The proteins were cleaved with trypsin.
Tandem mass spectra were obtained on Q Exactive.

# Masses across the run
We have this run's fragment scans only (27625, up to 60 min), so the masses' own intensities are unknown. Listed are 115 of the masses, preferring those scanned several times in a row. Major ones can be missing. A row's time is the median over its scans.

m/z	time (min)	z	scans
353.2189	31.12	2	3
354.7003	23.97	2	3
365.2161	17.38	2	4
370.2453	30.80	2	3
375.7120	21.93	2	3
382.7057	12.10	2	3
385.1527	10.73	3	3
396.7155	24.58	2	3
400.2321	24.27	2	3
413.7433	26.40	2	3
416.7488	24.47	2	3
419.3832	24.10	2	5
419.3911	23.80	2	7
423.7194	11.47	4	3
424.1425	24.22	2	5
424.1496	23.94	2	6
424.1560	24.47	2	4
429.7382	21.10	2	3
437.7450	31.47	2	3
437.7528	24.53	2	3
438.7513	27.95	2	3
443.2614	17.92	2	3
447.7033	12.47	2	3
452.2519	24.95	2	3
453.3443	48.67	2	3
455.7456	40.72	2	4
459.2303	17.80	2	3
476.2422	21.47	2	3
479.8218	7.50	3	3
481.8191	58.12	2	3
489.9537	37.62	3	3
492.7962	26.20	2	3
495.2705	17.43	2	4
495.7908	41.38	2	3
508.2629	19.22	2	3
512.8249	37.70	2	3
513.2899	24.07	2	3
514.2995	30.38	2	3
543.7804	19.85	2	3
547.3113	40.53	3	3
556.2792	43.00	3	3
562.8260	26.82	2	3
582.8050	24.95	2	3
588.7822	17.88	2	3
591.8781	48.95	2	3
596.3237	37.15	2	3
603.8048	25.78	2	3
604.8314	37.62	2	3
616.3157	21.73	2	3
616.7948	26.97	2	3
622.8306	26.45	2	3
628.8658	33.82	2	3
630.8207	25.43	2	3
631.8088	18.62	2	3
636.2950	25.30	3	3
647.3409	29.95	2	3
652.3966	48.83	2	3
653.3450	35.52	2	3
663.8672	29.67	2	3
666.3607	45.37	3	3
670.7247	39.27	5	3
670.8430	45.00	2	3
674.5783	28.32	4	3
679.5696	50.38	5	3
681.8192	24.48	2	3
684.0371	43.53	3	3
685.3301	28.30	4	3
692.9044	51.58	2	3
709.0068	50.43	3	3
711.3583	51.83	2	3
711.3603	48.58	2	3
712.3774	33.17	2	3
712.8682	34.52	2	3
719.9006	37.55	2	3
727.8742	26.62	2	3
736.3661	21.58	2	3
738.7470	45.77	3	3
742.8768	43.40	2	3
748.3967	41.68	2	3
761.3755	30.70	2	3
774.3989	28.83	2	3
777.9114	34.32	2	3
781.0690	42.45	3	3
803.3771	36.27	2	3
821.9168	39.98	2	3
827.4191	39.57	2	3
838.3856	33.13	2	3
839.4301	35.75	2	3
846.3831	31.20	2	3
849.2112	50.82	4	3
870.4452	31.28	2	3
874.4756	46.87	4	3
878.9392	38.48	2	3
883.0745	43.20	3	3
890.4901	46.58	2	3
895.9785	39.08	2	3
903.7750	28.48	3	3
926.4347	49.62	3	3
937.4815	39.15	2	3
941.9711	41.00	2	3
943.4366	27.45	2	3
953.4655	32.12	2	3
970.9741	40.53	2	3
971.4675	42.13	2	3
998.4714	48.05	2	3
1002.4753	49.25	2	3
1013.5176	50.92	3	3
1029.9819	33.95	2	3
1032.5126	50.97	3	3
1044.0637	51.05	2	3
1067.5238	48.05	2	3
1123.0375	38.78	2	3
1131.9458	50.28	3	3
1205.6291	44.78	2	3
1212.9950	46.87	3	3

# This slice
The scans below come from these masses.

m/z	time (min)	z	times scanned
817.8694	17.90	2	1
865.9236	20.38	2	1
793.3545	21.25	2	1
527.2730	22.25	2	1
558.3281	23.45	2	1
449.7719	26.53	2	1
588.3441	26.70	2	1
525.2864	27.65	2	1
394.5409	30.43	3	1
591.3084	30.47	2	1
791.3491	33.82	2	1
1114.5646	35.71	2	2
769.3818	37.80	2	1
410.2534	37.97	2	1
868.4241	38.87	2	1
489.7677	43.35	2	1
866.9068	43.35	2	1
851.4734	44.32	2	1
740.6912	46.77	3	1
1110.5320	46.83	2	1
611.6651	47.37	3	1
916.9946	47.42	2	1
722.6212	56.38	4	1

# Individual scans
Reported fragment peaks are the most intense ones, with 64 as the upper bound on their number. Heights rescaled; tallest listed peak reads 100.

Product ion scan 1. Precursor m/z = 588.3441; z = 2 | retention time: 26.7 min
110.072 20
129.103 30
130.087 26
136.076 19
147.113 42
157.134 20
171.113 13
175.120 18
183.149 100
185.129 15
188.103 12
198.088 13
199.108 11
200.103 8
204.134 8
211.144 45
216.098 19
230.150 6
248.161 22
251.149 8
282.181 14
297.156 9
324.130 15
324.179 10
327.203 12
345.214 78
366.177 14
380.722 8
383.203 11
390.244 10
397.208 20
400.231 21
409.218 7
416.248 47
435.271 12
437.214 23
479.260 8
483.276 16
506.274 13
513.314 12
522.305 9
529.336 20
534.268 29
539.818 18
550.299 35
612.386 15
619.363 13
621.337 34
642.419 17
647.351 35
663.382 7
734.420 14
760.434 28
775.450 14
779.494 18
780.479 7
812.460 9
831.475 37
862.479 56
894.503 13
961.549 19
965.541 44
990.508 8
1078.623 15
Candidate sequences:
#1 PLADHLLAPTK (prob. 99%)
Assigned peaks: y1 147.113; y2 248.161; y3 345.214; y4 416.248; y5 529.336; y6 642.419; y7++ 390.244; y8 894.503; y9 965.541; y9++ 483.276; y10 1078.623; y10++ 539.818; b2 211.144; b3 282.181; b4 397.208; b5 534.268; b6 647.351; b6++ 324.179; b7 760.434; b7++ 380.722; b8 831.475; y1-H2O 129.103; y1-NH3 130.087; y2-H2O 230.150; y3-H2O 327.203; a2 183.149; a5 506.274; LA-CO internal 157.134; PT-CO internal 171.113; LA internal 185.129; PT internal 199.108; HL internal 251.149; ADH internal 324.130; DHL internal 366.177; HLLA internal 435.271; LADH internal 437.214; DHLL internal 479.260; immonium H 110.072

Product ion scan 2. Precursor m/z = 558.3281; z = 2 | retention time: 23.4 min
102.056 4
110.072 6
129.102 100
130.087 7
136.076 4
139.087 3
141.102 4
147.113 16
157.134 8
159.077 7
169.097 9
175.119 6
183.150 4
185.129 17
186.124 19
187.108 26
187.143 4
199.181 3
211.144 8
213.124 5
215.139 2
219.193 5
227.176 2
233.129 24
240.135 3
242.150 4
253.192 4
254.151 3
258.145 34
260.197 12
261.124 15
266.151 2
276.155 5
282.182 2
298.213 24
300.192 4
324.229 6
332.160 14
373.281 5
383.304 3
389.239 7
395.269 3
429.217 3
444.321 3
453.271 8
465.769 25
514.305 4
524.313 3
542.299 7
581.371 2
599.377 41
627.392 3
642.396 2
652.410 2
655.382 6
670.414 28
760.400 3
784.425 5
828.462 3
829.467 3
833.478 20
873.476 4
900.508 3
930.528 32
Candidate sequences:
#1 GKPYAPLLEK (prob. 99%)
Assigned peaks: y1 147.113; y2 276.155; y3 389.239; y5 599.377; y5++ 300.192; y6 670.414; y7 833.478; y8 930.528; y8++ 465.769; b2 186.124; y1-H2O 129.102; y1-NH3 130.087; y2-H2O 258.145; y5-H2O 581.371; y6-H2O 652.410; b2-NH3 169.097; b3-NH3 266.151; b4-NH3 429.217; APL internal 282.182; PLL internal 324.229; PYA internal 332.160; APLL internal 395.269; PLLE internal 453.271; PYAPL internal 542.299; PYAPLL internal 655.382; immonium E 102.056; immonium Y 136.076

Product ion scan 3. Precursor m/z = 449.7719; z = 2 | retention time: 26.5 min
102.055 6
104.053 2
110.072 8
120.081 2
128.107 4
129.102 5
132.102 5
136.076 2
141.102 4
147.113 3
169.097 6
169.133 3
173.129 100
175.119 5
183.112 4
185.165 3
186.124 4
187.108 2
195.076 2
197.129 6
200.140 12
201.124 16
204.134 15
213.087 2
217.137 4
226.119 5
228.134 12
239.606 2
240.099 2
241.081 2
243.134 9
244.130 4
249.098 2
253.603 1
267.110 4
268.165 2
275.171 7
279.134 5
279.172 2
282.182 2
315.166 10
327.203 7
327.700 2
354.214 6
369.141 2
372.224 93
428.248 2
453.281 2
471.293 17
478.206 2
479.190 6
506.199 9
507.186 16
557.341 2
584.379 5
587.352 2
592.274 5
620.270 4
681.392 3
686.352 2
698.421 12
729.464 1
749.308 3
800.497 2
Candidate sequences:
#1 SLNLVPAGK (prob. 99%)
Assigned peaks: y1 147.113; y2 204.134; y3 275.171; y4 372.224; y5 471.293; y6 584.379; y7 698.421; b2 201.124; b3 315.166; b4 428.248; y1-H2O 129.102; y2-H2O 186.124; y2-NH3 187.108; y4-H2O 354.214; y7-NH3 681.392; b2-H2O 183.112; a2 173.129; PA-CO internal 141.102; PA internal 169.097; VP-CO internal 169.133; VP internal 197.129; LN-CO internal 200.140; PAG internal 226.119; LN internal 228.134; VPA internal 268.165; NLV internal 327.203

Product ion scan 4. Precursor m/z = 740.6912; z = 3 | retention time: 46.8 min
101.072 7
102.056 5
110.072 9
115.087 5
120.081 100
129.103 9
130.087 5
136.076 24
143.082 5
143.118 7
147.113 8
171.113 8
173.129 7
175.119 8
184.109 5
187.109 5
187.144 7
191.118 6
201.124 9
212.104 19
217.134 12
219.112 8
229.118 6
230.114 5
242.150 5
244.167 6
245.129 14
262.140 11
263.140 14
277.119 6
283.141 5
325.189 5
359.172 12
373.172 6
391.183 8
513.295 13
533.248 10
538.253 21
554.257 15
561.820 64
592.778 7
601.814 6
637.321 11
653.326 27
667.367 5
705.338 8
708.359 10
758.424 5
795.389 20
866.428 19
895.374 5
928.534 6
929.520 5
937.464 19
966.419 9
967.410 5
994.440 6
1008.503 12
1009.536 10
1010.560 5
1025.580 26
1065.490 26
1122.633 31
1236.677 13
Candidate sequences:
#1 VSETHVPDEAFAAASAVFEDK (prob. 99%)
Assigned peaks: y1 147.113; y2 262.140; y3 391.183; y4 538.253; y5 637.321; y6 708.359; y7 795.389; y8 866.428; y9 937.464; y10 1008.503; b2 187.109; b5 554.257; b6 653.326; b10 1065.490; b10++ 533.248; y1-H2O 129.103; y1-NH3 130.087; y3-H2O 373.172; AA-CO internal 115.087; AA internal 143.082; AV-CO internal 143.118; AV internal 171.113; AF-CO internal 191.118; AAS-H2O internal 212.104; AF internal 219.112; AAS internal 230.114; FE internal 277.119; immonium E 102.056; immonium H 110.072; immonium F 120.081

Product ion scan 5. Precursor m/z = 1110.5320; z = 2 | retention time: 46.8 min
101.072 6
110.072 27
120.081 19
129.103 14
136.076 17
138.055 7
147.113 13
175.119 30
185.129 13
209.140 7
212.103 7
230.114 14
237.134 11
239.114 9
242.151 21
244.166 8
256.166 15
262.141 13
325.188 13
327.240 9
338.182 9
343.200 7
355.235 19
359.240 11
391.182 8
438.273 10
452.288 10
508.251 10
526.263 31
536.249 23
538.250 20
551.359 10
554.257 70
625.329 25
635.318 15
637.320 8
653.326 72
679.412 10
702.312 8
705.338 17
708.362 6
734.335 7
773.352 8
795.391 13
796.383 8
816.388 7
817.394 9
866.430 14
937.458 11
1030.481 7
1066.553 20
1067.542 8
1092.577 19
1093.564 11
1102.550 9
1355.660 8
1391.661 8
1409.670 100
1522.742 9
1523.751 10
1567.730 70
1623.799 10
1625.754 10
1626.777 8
Same neutral mass as scan 4, at another charge and at about the same time. Recurring here: scan 4's y2, y3, y4, y5, y6, y7, y8 and y9.
Candidate sequences:
#1 VSETHVPDEAFAAASAVFEDK (prob. 99%)
Assigned peaks: y1 147.113; y2 262.141; y3 391.182; y4 538.250; y5 637.320; y6 708.362; y7 795.391; y8 866.430; y9 937.458; y13 1355.660; y15 1567.730; b5 554.257; b6 653.326; y1-H2O 129.103; b5-H2O 536.249; b6-H2O 635.318; a5 526.263; a6 625.329; AAS-H2O internal 212.103; AAS internal 230.114; THV internal 338.182; immonium H 110.072; immonium F 120.081

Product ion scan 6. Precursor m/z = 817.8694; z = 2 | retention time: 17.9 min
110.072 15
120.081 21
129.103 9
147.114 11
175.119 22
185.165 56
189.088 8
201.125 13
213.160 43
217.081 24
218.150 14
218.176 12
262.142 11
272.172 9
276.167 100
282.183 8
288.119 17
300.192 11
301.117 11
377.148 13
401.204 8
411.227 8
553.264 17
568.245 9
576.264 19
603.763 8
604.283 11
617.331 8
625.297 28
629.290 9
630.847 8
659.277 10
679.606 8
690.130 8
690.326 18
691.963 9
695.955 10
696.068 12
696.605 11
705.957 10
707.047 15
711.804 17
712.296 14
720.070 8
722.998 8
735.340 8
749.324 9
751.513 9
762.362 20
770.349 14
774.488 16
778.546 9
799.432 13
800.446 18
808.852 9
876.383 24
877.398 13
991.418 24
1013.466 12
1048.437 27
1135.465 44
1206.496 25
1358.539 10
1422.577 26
Candidate sequences:
#1 VLSEASGDGEHYQDK (prob. 99%)
Assigned peaks: y1 147.114; y2 262.142; y4 553.264; y5 690.326; y7 876.383; y8 991.418; y9 1048.437; y10 1135.465; y10++ 568.245; y11 1206.496; y11++ 603.763; y13 1422.577; y13++ 711.804; b2 213.160; b3 300.192; y1-H2O 129.103; y12-H2O++ 659.277; b3-H2O 282.183; b4-H2O 411.227; a2 185.165; prec-H2O++ 808.852; SE-CO internal 189.088; LS internal 201.125; SE internal 217.081; SEA internal 288.119; LSEA internal 401.204; immonium H 110.072

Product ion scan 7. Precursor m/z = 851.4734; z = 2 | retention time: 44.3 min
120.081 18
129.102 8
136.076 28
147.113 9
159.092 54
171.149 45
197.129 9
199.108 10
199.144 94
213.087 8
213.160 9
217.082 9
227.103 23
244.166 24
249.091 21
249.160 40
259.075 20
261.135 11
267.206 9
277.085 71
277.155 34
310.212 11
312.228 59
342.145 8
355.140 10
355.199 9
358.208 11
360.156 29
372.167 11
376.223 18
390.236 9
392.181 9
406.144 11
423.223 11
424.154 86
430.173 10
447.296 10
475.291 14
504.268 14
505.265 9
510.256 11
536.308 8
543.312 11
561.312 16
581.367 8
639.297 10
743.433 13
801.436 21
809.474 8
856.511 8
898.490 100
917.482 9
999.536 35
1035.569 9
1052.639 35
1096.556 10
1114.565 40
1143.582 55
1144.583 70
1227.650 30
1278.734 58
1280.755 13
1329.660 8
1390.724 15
Candidate sequences:
#1 VVLYLDTPPTVDELK (prob. 99%)
Assigned peaks: y1 147.113; y4 504.268; y7 801.436; y8 898.490; y9 999.536; y10 1114.565; y11 1227.650; y12 1390.724; b2 199.144; b3 312.228; b4 475.291; y1-H2O 129.102; y10-H2O 1096.556; a2 171.149; a4 447.296; VLY internal 376.223; LYL internal 390.236; YLD internal 392.181; LYLD internal 505.265; PPTVD internal 510.256; PPTVDE internal 639.297; immonium Y 136.076
Probably mixed in: M[Oxidation]EFPEPVISIAVEPK (2+, m/z 851.44): y2 244.166; b2 277.085; b3 424.154; y5 543.312; y7 743.433; y8 856.511; y10 1052.639; y12 1278.734

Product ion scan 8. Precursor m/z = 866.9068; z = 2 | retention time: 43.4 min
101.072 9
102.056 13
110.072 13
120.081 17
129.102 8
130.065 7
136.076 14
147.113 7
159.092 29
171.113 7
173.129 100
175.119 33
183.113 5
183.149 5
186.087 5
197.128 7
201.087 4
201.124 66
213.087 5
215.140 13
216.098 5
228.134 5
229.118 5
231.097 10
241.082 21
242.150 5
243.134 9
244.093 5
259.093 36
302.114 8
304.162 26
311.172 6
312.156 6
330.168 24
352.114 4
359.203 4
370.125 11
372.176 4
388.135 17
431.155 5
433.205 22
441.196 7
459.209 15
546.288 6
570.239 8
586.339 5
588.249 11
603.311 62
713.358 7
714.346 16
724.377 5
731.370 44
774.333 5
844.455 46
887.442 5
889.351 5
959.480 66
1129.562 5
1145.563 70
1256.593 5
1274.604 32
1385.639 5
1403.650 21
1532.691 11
Candidate sequences:
#1 SLEEEWDIQGLEER (prob. 99%)
Assigned peaks: y1 175.119; y2 304.162; y3 433.205; y4 546.288; y5 603.311; y6 731.370; y7 844.455; y8 959.480; y9 1145.563; y10 1274.604; y11 1403.650; y12 1532.691; b2 201.124; b3 330.168; b4 459.209; b5 588.249; b6 774.333; b7 889.351; y6-H2O 713.358; y6-NH3 714.346; y10-H2O 1256.593; y11-H2O 1385.639; b2-H2O 183.113; b3-H2O 312.156; b4-H2O 441.196; b5-H2O 570.239; a2 173.129; GL internal 171.113; QG internal 186.087; LE-CO internal 215.140; DI internal 229.118; EE-CO internal 231.097; EE-H2O internal 241.082; IQ internal 242.150; LE internal 243.134; EE internal 259.093; WD internal 302.114; EEE-H2O internal 370.125; LEE internal 372.176; EEE internal 388.135; EWD internal 431.155; immonium Q 101.072; immonium E 102.056; immonium W 159.092

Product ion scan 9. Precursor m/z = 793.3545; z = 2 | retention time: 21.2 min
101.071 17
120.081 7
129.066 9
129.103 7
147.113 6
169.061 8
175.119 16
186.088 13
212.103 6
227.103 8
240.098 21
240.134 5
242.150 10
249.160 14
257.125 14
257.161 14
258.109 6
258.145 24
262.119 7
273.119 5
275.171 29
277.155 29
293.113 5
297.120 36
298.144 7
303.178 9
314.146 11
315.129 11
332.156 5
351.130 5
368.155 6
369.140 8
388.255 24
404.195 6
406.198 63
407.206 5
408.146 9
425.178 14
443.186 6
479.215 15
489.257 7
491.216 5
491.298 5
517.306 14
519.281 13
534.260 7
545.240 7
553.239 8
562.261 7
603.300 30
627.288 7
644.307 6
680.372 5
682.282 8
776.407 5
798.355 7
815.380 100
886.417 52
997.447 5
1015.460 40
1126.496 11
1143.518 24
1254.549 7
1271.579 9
Candidate sequences:
#1 EGQQQEAPDNWQR (prob. 99%)
Assigned peaks: y1 175.119; y2 303.178; y3 489.257; y4 603.300; y6 815.380; y7 886.417; y8 1015.460; y9 1143.518; y10 1271.579; b3 315.129; b4 443.186; y6-NH3 798.355; y8-H2O 997.447; y9-NH3 1126.496; y10-NH3 1254.549; y10-H2O++ 627.288; b2-H2O 169.061; b3-H2O 297.120; b4-H2O 425.178; b5-H2O 553.239; b6-H2O 682.282; GQ internal 186.088; QE-H2O internal 240.098; QQ internal 257.125; QE internal 258.109; GQQ internal 314.146; immonium Q 101.071

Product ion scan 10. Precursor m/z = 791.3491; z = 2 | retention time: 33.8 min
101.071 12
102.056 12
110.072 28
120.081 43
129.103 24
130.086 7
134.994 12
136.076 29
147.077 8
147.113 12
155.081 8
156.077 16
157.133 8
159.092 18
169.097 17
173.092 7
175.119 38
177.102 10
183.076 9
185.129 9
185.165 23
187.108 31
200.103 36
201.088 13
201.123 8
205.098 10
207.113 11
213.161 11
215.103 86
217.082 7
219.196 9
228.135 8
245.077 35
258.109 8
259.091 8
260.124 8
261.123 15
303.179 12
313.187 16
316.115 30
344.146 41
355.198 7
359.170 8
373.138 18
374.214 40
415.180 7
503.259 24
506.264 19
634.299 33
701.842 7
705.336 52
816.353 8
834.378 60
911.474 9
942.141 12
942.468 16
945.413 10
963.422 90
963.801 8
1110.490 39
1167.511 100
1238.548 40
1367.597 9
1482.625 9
Candidate sequences:
#1 VDEAGFEEAMEAQR (prob. 99%)
Assigned peaks: y1 175.119; y2 303.179; y3 374.214; y4 503.259; y5 634.299; y6 705.336; y7 834.378; y8 963.422; y9 1110.490; y10 1167.511; y11 1238.548; y12 1367.597; y13 1482.625; b2 215.103; b3 344.146; b4 415.180; y8-H2O 945.413; a2 187.108; EA-CO internal 173.092; GF-CO internal 177.102; EA-H2O internal 183.076; AQ internal 200.103; EA internal 201.088; GF internal 205.098; DE-CO internal 217.082; DE internal 245.077; EAG internal 258.109; EE internal 259.091; DEA internal 316.115; DEAG internal 373.138; immonium Q 101.071; immonium E 102.056; immonium F 120.081

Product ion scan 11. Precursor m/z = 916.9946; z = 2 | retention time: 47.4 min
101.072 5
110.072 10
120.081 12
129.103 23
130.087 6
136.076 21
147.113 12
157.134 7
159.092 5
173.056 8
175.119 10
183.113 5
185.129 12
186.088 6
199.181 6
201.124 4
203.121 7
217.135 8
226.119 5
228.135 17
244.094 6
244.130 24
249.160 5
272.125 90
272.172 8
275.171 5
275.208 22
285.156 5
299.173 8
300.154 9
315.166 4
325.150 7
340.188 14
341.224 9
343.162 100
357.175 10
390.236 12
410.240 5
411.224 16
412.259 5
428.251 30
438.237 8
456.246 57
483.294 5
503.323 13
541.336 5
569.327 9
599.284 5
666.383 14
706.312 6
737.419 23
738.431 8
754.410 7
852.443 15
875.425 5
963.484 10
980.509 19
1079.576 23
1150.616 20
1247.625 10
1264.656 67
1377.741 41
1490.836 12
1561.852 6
Candidate sequences:
#1 DGVALINAVQDAYLDKK (prob. 99%)
Assigned peaks: y1 147.113; y2 275.208; y3 390.236; y4 503.323; y5 666.383; y6 737.419; y7 852.443; y8 980.509; y9 1079.576; y10 1150.616; y11 1264.656; y12 1377.741; y13 1490.836; y14 1561.852; b2 173.056; b3 272.125; b4 343.162; b5 456.246; b6 569.327; b8 754.410; y1-H2O 129.103; y1-NH3 130.087; y8-NH3 963.484; y11-NH3 1247.625; b4-H2O 325.150; b5-H2O 438.237; a3 244.130; a4 315.166; a5 428.251; a6 541.336; AL-CO internal 157.134; AL internal 185.129; NA internal 186.088; IN internal 228.135; QD internal 244.094; NAV internal 285.156; INA internal 299.173; ALIN internal 412.259; immonium Q 101.072; immonium Y 136.076

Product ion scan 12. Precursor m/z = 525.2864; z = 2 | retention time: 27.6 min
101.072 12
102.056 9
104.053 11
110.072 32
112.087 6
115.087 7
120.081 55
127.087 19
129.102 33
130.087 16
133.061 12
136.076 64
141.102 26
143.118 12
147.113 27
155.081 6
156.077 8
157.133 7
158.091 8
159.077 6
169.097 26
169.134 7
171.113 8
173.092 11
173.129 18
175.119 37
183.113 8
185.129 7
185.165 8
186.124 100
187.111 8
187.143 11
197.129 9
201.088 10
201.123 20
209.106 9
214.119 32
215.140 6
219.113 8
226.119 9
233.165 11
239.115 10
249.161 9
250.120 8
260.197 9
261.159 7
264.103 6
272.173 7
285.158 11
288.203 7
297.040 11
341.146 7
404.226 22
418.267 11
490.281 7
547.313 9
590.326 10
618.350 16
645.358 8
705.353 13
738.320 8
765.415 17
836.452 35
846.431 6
Candidate sequences:
#1 NVAFAEGTLK (prob. 99%)
Assigned peaks: y1 147.113; y2 260.197; y4 418.267; y5 547.313; y6 618.350; y7 765.415; y8 836.452; b2 214.119; b3 285.158; y1-H2O 129.102; y1-NH3 130.087; a2 186.124; immonium E 102.056; immonium F 120.081

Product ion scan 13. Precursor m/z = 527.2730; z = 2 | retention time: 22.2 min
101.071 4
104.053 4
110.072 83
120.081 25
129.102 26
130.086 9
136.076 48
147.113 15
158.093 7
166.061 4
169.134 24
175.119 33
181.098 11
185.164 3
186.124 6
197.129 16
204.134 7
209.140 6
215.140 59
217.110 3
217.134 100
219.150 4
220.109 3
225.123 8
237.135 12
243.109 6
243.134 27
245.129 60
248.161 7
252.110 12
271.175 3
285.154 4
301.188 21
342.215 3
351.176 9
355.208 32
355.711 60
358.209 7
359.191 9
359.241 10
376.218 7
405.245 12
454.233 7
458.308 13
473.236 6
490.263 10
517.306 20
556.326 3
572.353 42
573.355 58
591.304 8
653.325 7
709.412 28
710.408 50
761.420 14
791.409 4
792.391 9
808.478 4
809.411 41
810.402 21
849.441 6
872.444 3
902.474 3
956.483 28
Candidate sequences:
#1 PFVGYNQTK (prob. 99%)
Assigned peaks: y1 147.113; y2 248.161; y3 376.218; y4 490.263; y5 653.325; y7 809.411; y8 956.483; b2 245.129; y1-H2O 129.102; y1-NH3 130.086; y3-H2O 358.209; y3-NH3 359.191; y4-NH3 473.236; y7-H2O 791.409; y7-NH3 792.391; a2 217.134; immonium Q 101.071; immonium F 120.081; immonium Y 136.076

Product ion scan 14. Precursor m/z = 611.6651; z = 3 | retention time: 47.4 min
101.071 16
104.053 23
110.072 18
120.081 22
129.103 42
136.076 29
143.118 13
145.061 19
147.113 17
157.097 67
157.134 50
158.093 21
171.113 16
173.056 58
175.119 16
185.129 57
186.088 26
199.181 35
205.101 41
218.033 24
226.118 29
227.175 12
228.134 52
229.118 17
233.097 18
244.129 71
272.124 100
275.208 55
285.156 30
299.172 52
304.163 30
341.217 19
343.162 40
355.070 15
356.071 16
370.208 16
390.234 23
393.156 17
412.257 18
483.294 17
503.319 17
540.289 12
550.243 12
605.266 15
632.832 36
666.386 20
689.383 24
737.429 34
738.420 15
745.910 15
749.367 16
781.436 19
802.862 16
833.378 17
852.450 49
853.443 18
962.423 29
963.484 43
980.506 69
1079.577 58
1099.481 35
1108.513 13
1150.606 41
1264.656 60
Same neutral mass as scan 11, in a different charge state and at about the same time. The peaks in common include scan 11's y4, y5, y6, y7, y8, y9, y10 and y11.
Candidate sequences:
#1 DGVALINAVQDAYLDKK (prob. 99%)
Assigned peaks: y1 147.113; y2 275.208; y3 390.234; y4 503.319; y5 666.386; y6 737.429; y7 852.450; y8 980.506; y9 1079.577; y9++ 540.289; y10 1150.606; y11 1264.656; y11++ 632.832; y12++ 689.383; y13++ 745.910; y14++ 781.436; b2 173.056; b3 272.124; b4 343.162; y1-H2O 129.103; y8-NH3 963.484; a2 145.061; a3 244.129; VA-CO internal 143.118; GV internal 157.097; AL-CO internal 157.134; NA-CO internal 158.093; VA internal 171.113; AL internal 185.129; NA internal 186.088; LI-CO internal 199.181; LI internal 227.175; IN internal 228.134; LD internal 229.118; NAV internal 285.156; INA internal 299.172; LIN internal 341.217; ALIN internal 412.257; immonium Q 101.071; immonium Y 136.076

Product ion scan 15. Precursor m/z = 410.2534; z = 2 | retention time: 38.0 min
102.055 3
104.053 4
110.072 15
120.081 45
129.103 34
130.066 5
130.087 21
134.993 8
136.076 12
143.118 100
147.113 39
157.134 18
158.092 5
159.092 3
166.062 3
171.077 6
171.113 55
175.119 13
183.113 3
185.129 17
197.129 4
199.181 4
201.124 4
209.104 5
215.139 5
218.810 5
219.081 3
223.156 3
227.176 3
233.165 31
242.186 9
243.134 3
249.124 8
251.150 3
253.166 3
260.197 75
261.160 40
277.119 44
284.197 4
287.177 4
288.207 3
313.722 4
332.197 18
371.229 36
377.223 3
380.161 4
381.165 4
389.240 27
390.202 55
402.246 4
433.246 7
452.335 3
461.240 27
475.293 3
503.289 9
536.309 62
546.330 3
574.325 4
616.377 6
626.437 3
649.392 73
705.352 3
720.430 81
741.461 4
Candidate sequences:
#1 VALFELK (prob. 99%)
Assigned peaks: y1 147.113; y2 260.197; y3 389.240; y4 536.309; y5 649.392; y6 720.430; b2 171.113; b3 284.197; y1-H2O 129.103; y1-NH3 130.087; y2-H2O 242.186; y3-H2O 371.229; a2 143.118; AL-CO internal 157.134; AL internal 185.129; EL-CO internal 215.139; LF-CO internal 233.165; EL internal 243.134; FE-CO internal 249.124; LF internal 261.160; FE internal 277.119; ALF internal 332.197; LFE internal 390.202; ALFE internal 461.240; LFEL internal 503.289; immonium E 102.055; immonium F 120.081

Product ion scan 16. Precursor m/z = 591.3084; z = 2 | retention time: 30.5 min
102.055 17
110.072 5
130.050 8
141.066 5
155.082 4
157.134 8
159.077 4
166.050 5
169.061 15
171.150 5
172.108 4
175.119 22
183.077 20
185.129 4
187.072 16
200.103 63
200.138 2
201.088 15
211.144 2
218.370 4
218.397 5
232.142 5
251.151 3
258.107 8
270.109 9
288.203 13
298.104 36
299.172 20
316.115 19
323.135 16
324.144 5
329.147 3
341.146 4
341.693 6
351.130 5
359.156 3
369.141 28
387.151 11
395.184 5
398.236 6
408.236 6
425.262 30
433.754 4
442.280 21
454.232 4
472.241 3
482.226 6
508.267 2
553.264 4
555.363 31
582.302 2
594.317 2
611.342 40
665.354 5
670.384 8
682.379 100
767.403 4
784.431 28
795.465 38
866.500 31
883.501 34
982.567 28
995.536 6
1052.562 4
Candidate sequences:
#1 EGEAIAWHLR (prob. 99%)
Assigned peaks: y1 175.119; y2 288.203; y3 425.262; y4 611.342; y5 682.379; y5++ 341.693; y6 795.465; y6++ 398.236; y7 866.500; y7++ 433.754; y8 995.536; y9 1052.562; b2 187.072; b3 316.115; b4 387.151; y3-NH3 408.236; y4-NH3 594.317; y5-NH3 665.354; b2-H2O 169.061; b3-H2O 298.104; b4-H2O 369.141; b5-H2O 482.226; b6-H2O 553.264; a1 102.055; a2 159.077; a4 359.156; prec-H2O++ 582.302; AI-CO internal 157.134; EA-H2O internal 183.077; AI internal 185.129; EA internal 201.088; HL internal 251.151; GEA internal 258.107; WH internal 324.144; AWH internal 395.184; IAWH internal 508.267; immonium H 110.072

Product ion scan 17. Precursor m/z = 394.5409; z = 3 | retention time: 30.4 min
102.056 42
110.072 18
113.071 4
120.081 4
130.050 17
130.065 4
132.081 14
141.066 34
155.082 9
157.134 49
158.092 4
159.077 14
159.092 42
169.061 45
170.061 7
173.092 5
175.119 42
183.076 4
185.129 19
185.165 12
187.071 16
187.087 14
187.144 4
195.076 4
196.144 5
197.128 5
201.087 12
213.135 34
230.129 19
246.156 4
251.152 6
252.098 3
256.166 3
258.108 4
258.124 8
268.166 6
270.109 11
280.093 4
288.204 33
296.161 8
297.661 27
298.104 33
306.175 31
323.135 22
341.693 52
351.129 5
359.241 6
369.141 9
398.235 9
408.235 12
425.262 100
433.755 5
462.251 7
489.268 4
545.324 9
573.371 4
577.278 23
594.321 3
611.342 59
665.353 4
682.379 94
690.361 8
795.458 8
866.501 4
The same neutral mass as scan 16, in a different charge state and at about the same time. Shared peaks include scan 16's y3, y4, y5, y5++, y6, y6++, y7 and y7++.
Candidate sequences:
#1 EGEAIAWHLR (prob. 99%)
Assigned peaks: y1 175.119; y2 288.204; y3 425.262; y3++ 213.135; y4 611.342; y4++ 306.175; y5 682.379; y5++ 341.693; y6 795.458; y6++ 398.235; y7 866.501; y7++ 433.755; b2 187.071; y1-NH3 158.092; y3-NH3 408.235; y4-NH3 594.321; y4-NH3++ 297.661; y5-NH3 665.353; y8-H2O++ 489.268; b2-H2O 169.061; b3-H2O 298.104; b4-H2O 369.141; a1 102.056; a2 159.077; AI-CO internal 157.134; EA-CO internal 173.092; EA-H2O internal 183.076; AI internal 185.129; EA internal 201.087; AW-CO internal 230.129; HL internal 251.152; AIA internal 256.166; GEA internal 258.108; AW internal 258.124; immonium H 110.072; immonium W 159.092

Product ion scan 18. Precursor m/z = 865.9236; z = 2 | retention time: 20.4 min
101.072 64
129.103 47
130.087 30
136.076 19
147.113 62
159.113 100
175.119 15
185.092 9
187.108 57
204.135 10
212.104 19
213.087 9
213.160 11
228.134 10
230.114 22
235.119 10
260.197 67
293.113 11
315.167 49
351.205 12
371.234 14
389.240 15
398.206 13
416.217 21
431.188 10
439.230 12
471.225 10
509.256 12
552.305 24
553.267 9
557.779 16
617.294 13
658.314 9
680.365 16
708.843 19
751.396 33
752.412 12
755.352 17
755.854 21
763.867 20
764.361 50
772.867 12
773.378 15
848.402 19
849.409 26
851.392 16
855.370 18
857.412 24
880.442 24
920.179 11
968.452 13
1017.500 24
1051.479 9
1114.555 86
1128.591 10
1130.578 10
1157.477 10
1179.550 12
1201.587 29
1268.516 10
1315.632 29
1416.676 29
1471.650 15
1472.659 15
Candidate sequences:
#1 SVQTNSPHEAQYEIK (prob. 50%)
#2 SVQTNSPHEAQYELK (prob. 50%)
Mass alone cannot separate the I and L versions.
Assigned peaks, assuming the first: y1 147.113; y2 260.197; y3 389.240; y4 552.305; y5 680.365; y6 751.396; y7 880.442; y8 1017.500; y8++ 509.256; y9 1114.555; y9++ 557.779; y10 1201.587; y11 1315.632; y11++ 658.314; y12 1416.676; y12++ 708.843; y13++ 772.867; b2 187.108; b3 315.167; b4 416.217; b6 617.294; b8 851.392; b10 1051.479; b11 1179.550; b13 1471.650; y1-H2O 129.103; y1-NH3 130.087; y3-H2O 371.234; y13-H2O++ 763.867; y13-NH3++ 764.361; b4-H2O 398.206; a2 159.113; prec-NH3++ 857.412; SP internal 185.092; QT-H2O internal 212.104; VQ internal 228.134; QT internal 230.114; PH internal 235.119; YE internal 293.113; QTNS internal 431.188; immonium Q 101.072; immonium Y 136.076; b13 13C 1472.659

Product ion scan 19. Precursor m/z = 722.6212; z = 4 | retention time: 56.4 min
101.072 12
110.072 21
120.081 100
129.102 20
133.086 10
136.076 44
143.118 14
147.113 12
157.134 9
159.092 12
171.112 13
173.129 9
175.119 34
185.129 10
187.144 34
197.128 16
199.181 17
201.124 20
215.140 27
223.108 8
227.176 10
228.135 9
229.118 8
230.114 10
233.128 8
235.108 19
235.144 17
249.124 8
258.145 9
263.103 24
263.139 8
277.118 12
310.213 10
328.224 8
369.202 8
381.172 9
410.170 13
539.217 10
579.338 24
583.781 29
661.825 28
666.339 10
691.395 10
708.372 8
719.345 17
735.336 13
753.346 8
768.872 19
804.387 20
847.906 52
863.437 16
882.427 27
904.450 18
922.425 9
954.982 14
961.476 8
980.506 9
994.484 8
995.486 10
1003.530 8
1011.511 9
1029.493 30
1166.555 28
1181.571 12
Candidate sequences:
#1 FDFEITLLTISAVDGVHFC[Propionamide]EPIGHR (prob. 99%)
Assigned peaks: y1 175.119; y3 369.202; y5 579.338; y6 708.372; y7 882.427; y8 1029.493; y9 1166.555; y9++ 583.781; y11++ 661.825; y12++ 719.345; y13++ 768.872; y14++ 804.387; y15++ 847.906; y16++ 904.450; y17++ 954.982; y18++ 1011.511; b2 263.103; b3 410.170; b4 539.217; b6 753.346; b18++ 1003.530; b6-H2O 735.336; a2 235.108; AV-CO internal 143.118; AV internal 171.112; IS-CO internal 173.129; IT-CO internal 187.144; IT-H2O internal 197.128; LL-CO internal 199.181; IS internal 201.124; IT internal 215.140; LL internal 227.176; FE-CO internal 249.124; SAV internal 258.145; FE internal 277.118; ITL-H2O internal 310.213; ITL internal 328.224; immonium H 110.072; immonium F 120.081

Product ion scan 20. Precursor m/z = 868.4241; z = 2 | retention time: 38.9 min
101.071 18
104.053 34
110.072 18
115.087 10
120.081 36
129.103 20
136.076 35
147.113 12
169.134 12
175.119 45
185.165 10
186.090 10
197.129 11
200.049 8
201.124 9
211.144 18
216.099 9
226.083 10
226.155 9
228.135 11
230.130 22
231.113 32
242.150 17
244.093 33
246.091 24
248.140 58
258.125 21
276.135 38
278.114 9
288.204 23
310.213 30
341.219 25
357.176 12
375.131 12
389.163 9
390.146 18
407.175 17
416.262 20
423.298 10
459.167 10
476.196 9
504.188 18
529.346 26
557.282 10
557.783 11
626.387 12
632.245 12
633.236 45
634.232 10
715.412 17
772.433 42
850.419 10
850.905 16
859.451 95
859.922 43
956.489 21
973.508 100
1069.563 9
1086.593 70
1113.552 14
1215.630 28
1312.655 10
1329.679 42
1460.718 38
Candidate sequences:
#1 QFMNELNSGGELQIR (prob. 99%)
Assigned peaks: y1 175.119; y2 288.204; y3 416.262; y4 529.346; y6 715.412; y7 772.433; y9 973.508; y10 1086.593; y11 1215.630; y12 1329.679; y13 1460.718; b2 276.135; b3 407.175; y9-NH3 956.489; y10-NH3 1069.563; y12-NH3 1312.655; b2-H2O 258.125; b3-H2O 389.163; b3-NH3 390.146; b4-NH3 504.188; b5-H2O 632.245; b5-NH3 633.236; a1 101.071; a2 248.140; NE-CO internal 216.099; NE-H2O internal 226.083; LN internal 228.135; LQ internal 242.150; NE internal 244.093; MN internal 246.091; NEL internal 357.176; immonium M 104.053; immonium F 120.081

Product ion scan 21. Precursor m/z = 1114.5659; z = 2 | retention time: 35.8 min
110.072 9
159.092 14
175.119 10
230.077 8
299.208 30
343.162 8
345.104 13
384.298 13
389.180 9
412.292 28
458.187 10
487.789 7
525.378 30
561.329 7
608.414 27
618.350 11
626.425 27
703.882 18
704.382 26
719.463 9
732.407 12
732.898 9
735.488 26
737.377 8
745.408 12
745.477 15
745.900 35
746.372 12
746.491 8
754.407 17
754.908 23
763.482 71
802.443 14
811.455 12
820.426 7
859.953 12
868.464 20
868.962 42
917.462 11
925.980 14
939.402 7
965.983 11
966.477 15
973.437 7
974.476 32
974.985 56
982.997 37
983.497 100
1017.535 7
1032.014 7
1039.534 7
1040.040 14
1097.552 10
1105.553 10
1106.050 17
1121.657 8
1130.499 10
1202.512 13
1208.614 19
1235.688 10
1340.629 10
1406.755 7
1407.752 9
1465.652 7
Candidate sequences: unknown

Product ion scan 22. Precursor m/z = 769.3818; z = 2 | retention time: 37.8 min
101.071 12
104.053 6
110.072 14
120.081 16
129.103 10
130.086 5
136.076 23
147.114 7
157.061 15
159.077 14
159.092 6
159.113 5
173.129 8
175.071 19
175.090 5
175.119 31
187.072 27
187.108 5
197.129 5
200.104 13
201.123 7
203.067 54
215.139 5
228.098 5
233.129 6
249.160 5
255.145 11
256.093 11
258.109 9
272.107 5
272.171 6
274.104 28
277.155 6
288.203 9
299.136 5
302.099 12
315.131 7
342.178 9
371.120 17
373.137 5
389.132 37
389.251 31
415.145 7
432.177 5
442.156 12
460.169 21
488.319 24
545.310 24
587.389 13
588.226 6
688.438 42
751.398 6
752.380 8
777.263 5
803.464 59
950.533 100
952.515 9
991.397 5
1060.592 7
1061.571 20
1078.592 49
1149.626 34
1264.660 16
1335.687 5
Candidate sequences:
#1 SDADAQFDTVVTLR (prob. 99%)
Assigned peaks: y1 175.119; y2 288.203; y3 389.251; y4 488.319; y5 587.389; y6 688.438; y7 803.464; y8 950.533; y9 1078.592; y10 1149.626; y11 1264.660; y12 1335.687; b2 203.067; b3 274.104; b4 389.132; b5 460.169; b6 588.226; y9-NH3 1061.571; b3-H2O 256.093; b4-H2O 371.120; b5-H2O 442.156; a2 175.071; a5 432.177; DA-CO internal 159.077; TV-CO internal 173.129; DA internal 187.072; TL-H2O internal 197.129; AQ internal 200.104; TV internal 201.123; TL internal 215.139; ADA internal 258.109; DAD internal 302.099; DAQ internal 315.131; DADA internal 373.137; immonium Q 101.071; immonium F 120.081

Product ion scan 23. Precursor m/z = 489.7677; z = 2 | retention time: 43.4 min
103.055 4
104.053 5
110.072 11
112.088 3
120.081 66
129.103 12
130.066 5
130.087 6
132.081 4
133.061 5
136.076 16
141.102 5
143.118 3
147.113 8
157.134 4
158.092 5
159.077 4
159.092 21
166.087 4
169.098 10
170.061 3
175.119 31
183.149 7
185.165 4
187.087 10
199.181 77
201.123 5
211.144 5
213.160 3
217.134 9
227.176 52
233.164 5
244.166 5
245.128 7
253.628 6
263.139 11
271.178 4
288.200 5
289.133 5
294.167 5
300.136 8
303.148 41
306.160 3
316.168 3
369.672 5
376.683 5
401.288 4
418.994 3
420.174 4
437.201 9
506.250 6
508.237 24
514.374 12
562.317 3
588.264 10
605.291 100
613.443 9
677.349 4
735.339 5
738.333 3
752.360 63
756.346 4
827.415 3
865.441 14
Candidate sequences:
#1 ILFPAMMR (prob. 99%)
Assigned peaks: y1 175.119; y2 306.160; y3 437.201; y4 508.237; y5 605.291; y5++ 303.148; y6 752.360; y6++ 376.683; y7 865.441; b2 227.176; y1-NH3 158.092; y2-NH3 289.133; y3-NH3 420.174; y5-NH3 588.264; y6-NH3 735.339; a2 199.181; PA-CO internal 141.102; PA internal 169.098; FP-CO internal 217.134; FP internal 245.128; PAM internal 300.136; FPA internal 316.168; immonium M 104.053; immonium R-NH3 112.088; immonium F 120.081

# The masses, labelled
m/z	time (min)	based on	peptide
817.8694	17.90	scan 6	VLSEASGDGEHYQDK
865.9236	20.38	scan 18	SVQTNSPHEAQYEIK (I or L uncertain)
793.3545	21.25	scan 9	EGQQQEAPDNWQR
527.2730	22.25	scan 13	PFVGYNQTK
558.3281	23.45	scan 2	GKPYAPLLEK
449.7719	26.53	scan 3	SLNLVPAGK
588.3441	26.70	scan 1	PLADHLLAPTK
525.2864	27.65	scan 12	NVAFAEGTLK
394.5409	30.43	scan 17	EGEAIAWHLR
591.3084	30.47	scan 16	EGEAIAWHLR
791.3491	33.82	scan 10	VDEAGFEEAMEAQR
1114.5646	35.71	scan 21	unknown
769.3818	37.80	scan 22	SDADAQFDTVVTLR
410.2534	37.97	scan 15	VALFELK
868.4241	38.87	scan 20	QFMNELNSGGELQIR
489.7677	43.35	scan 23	ILFPAMMR
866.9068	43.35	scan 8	SLEEEWDIQGLEER
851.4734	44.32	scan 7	VVLYLDTPPTVDELK
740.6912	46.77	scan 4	VSETHVPDEAFAAASAVFEDK
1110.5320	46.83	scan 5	VSETHVPDEAFAAASAVFEDK
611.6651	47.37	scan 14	DGVALINAVQDAYLDKK
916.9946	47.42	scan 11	DGVALINAVQDAYLDKK
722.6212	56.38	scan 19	FDFEITLLTISAVDGVHFC[Propionamide]EPIGHR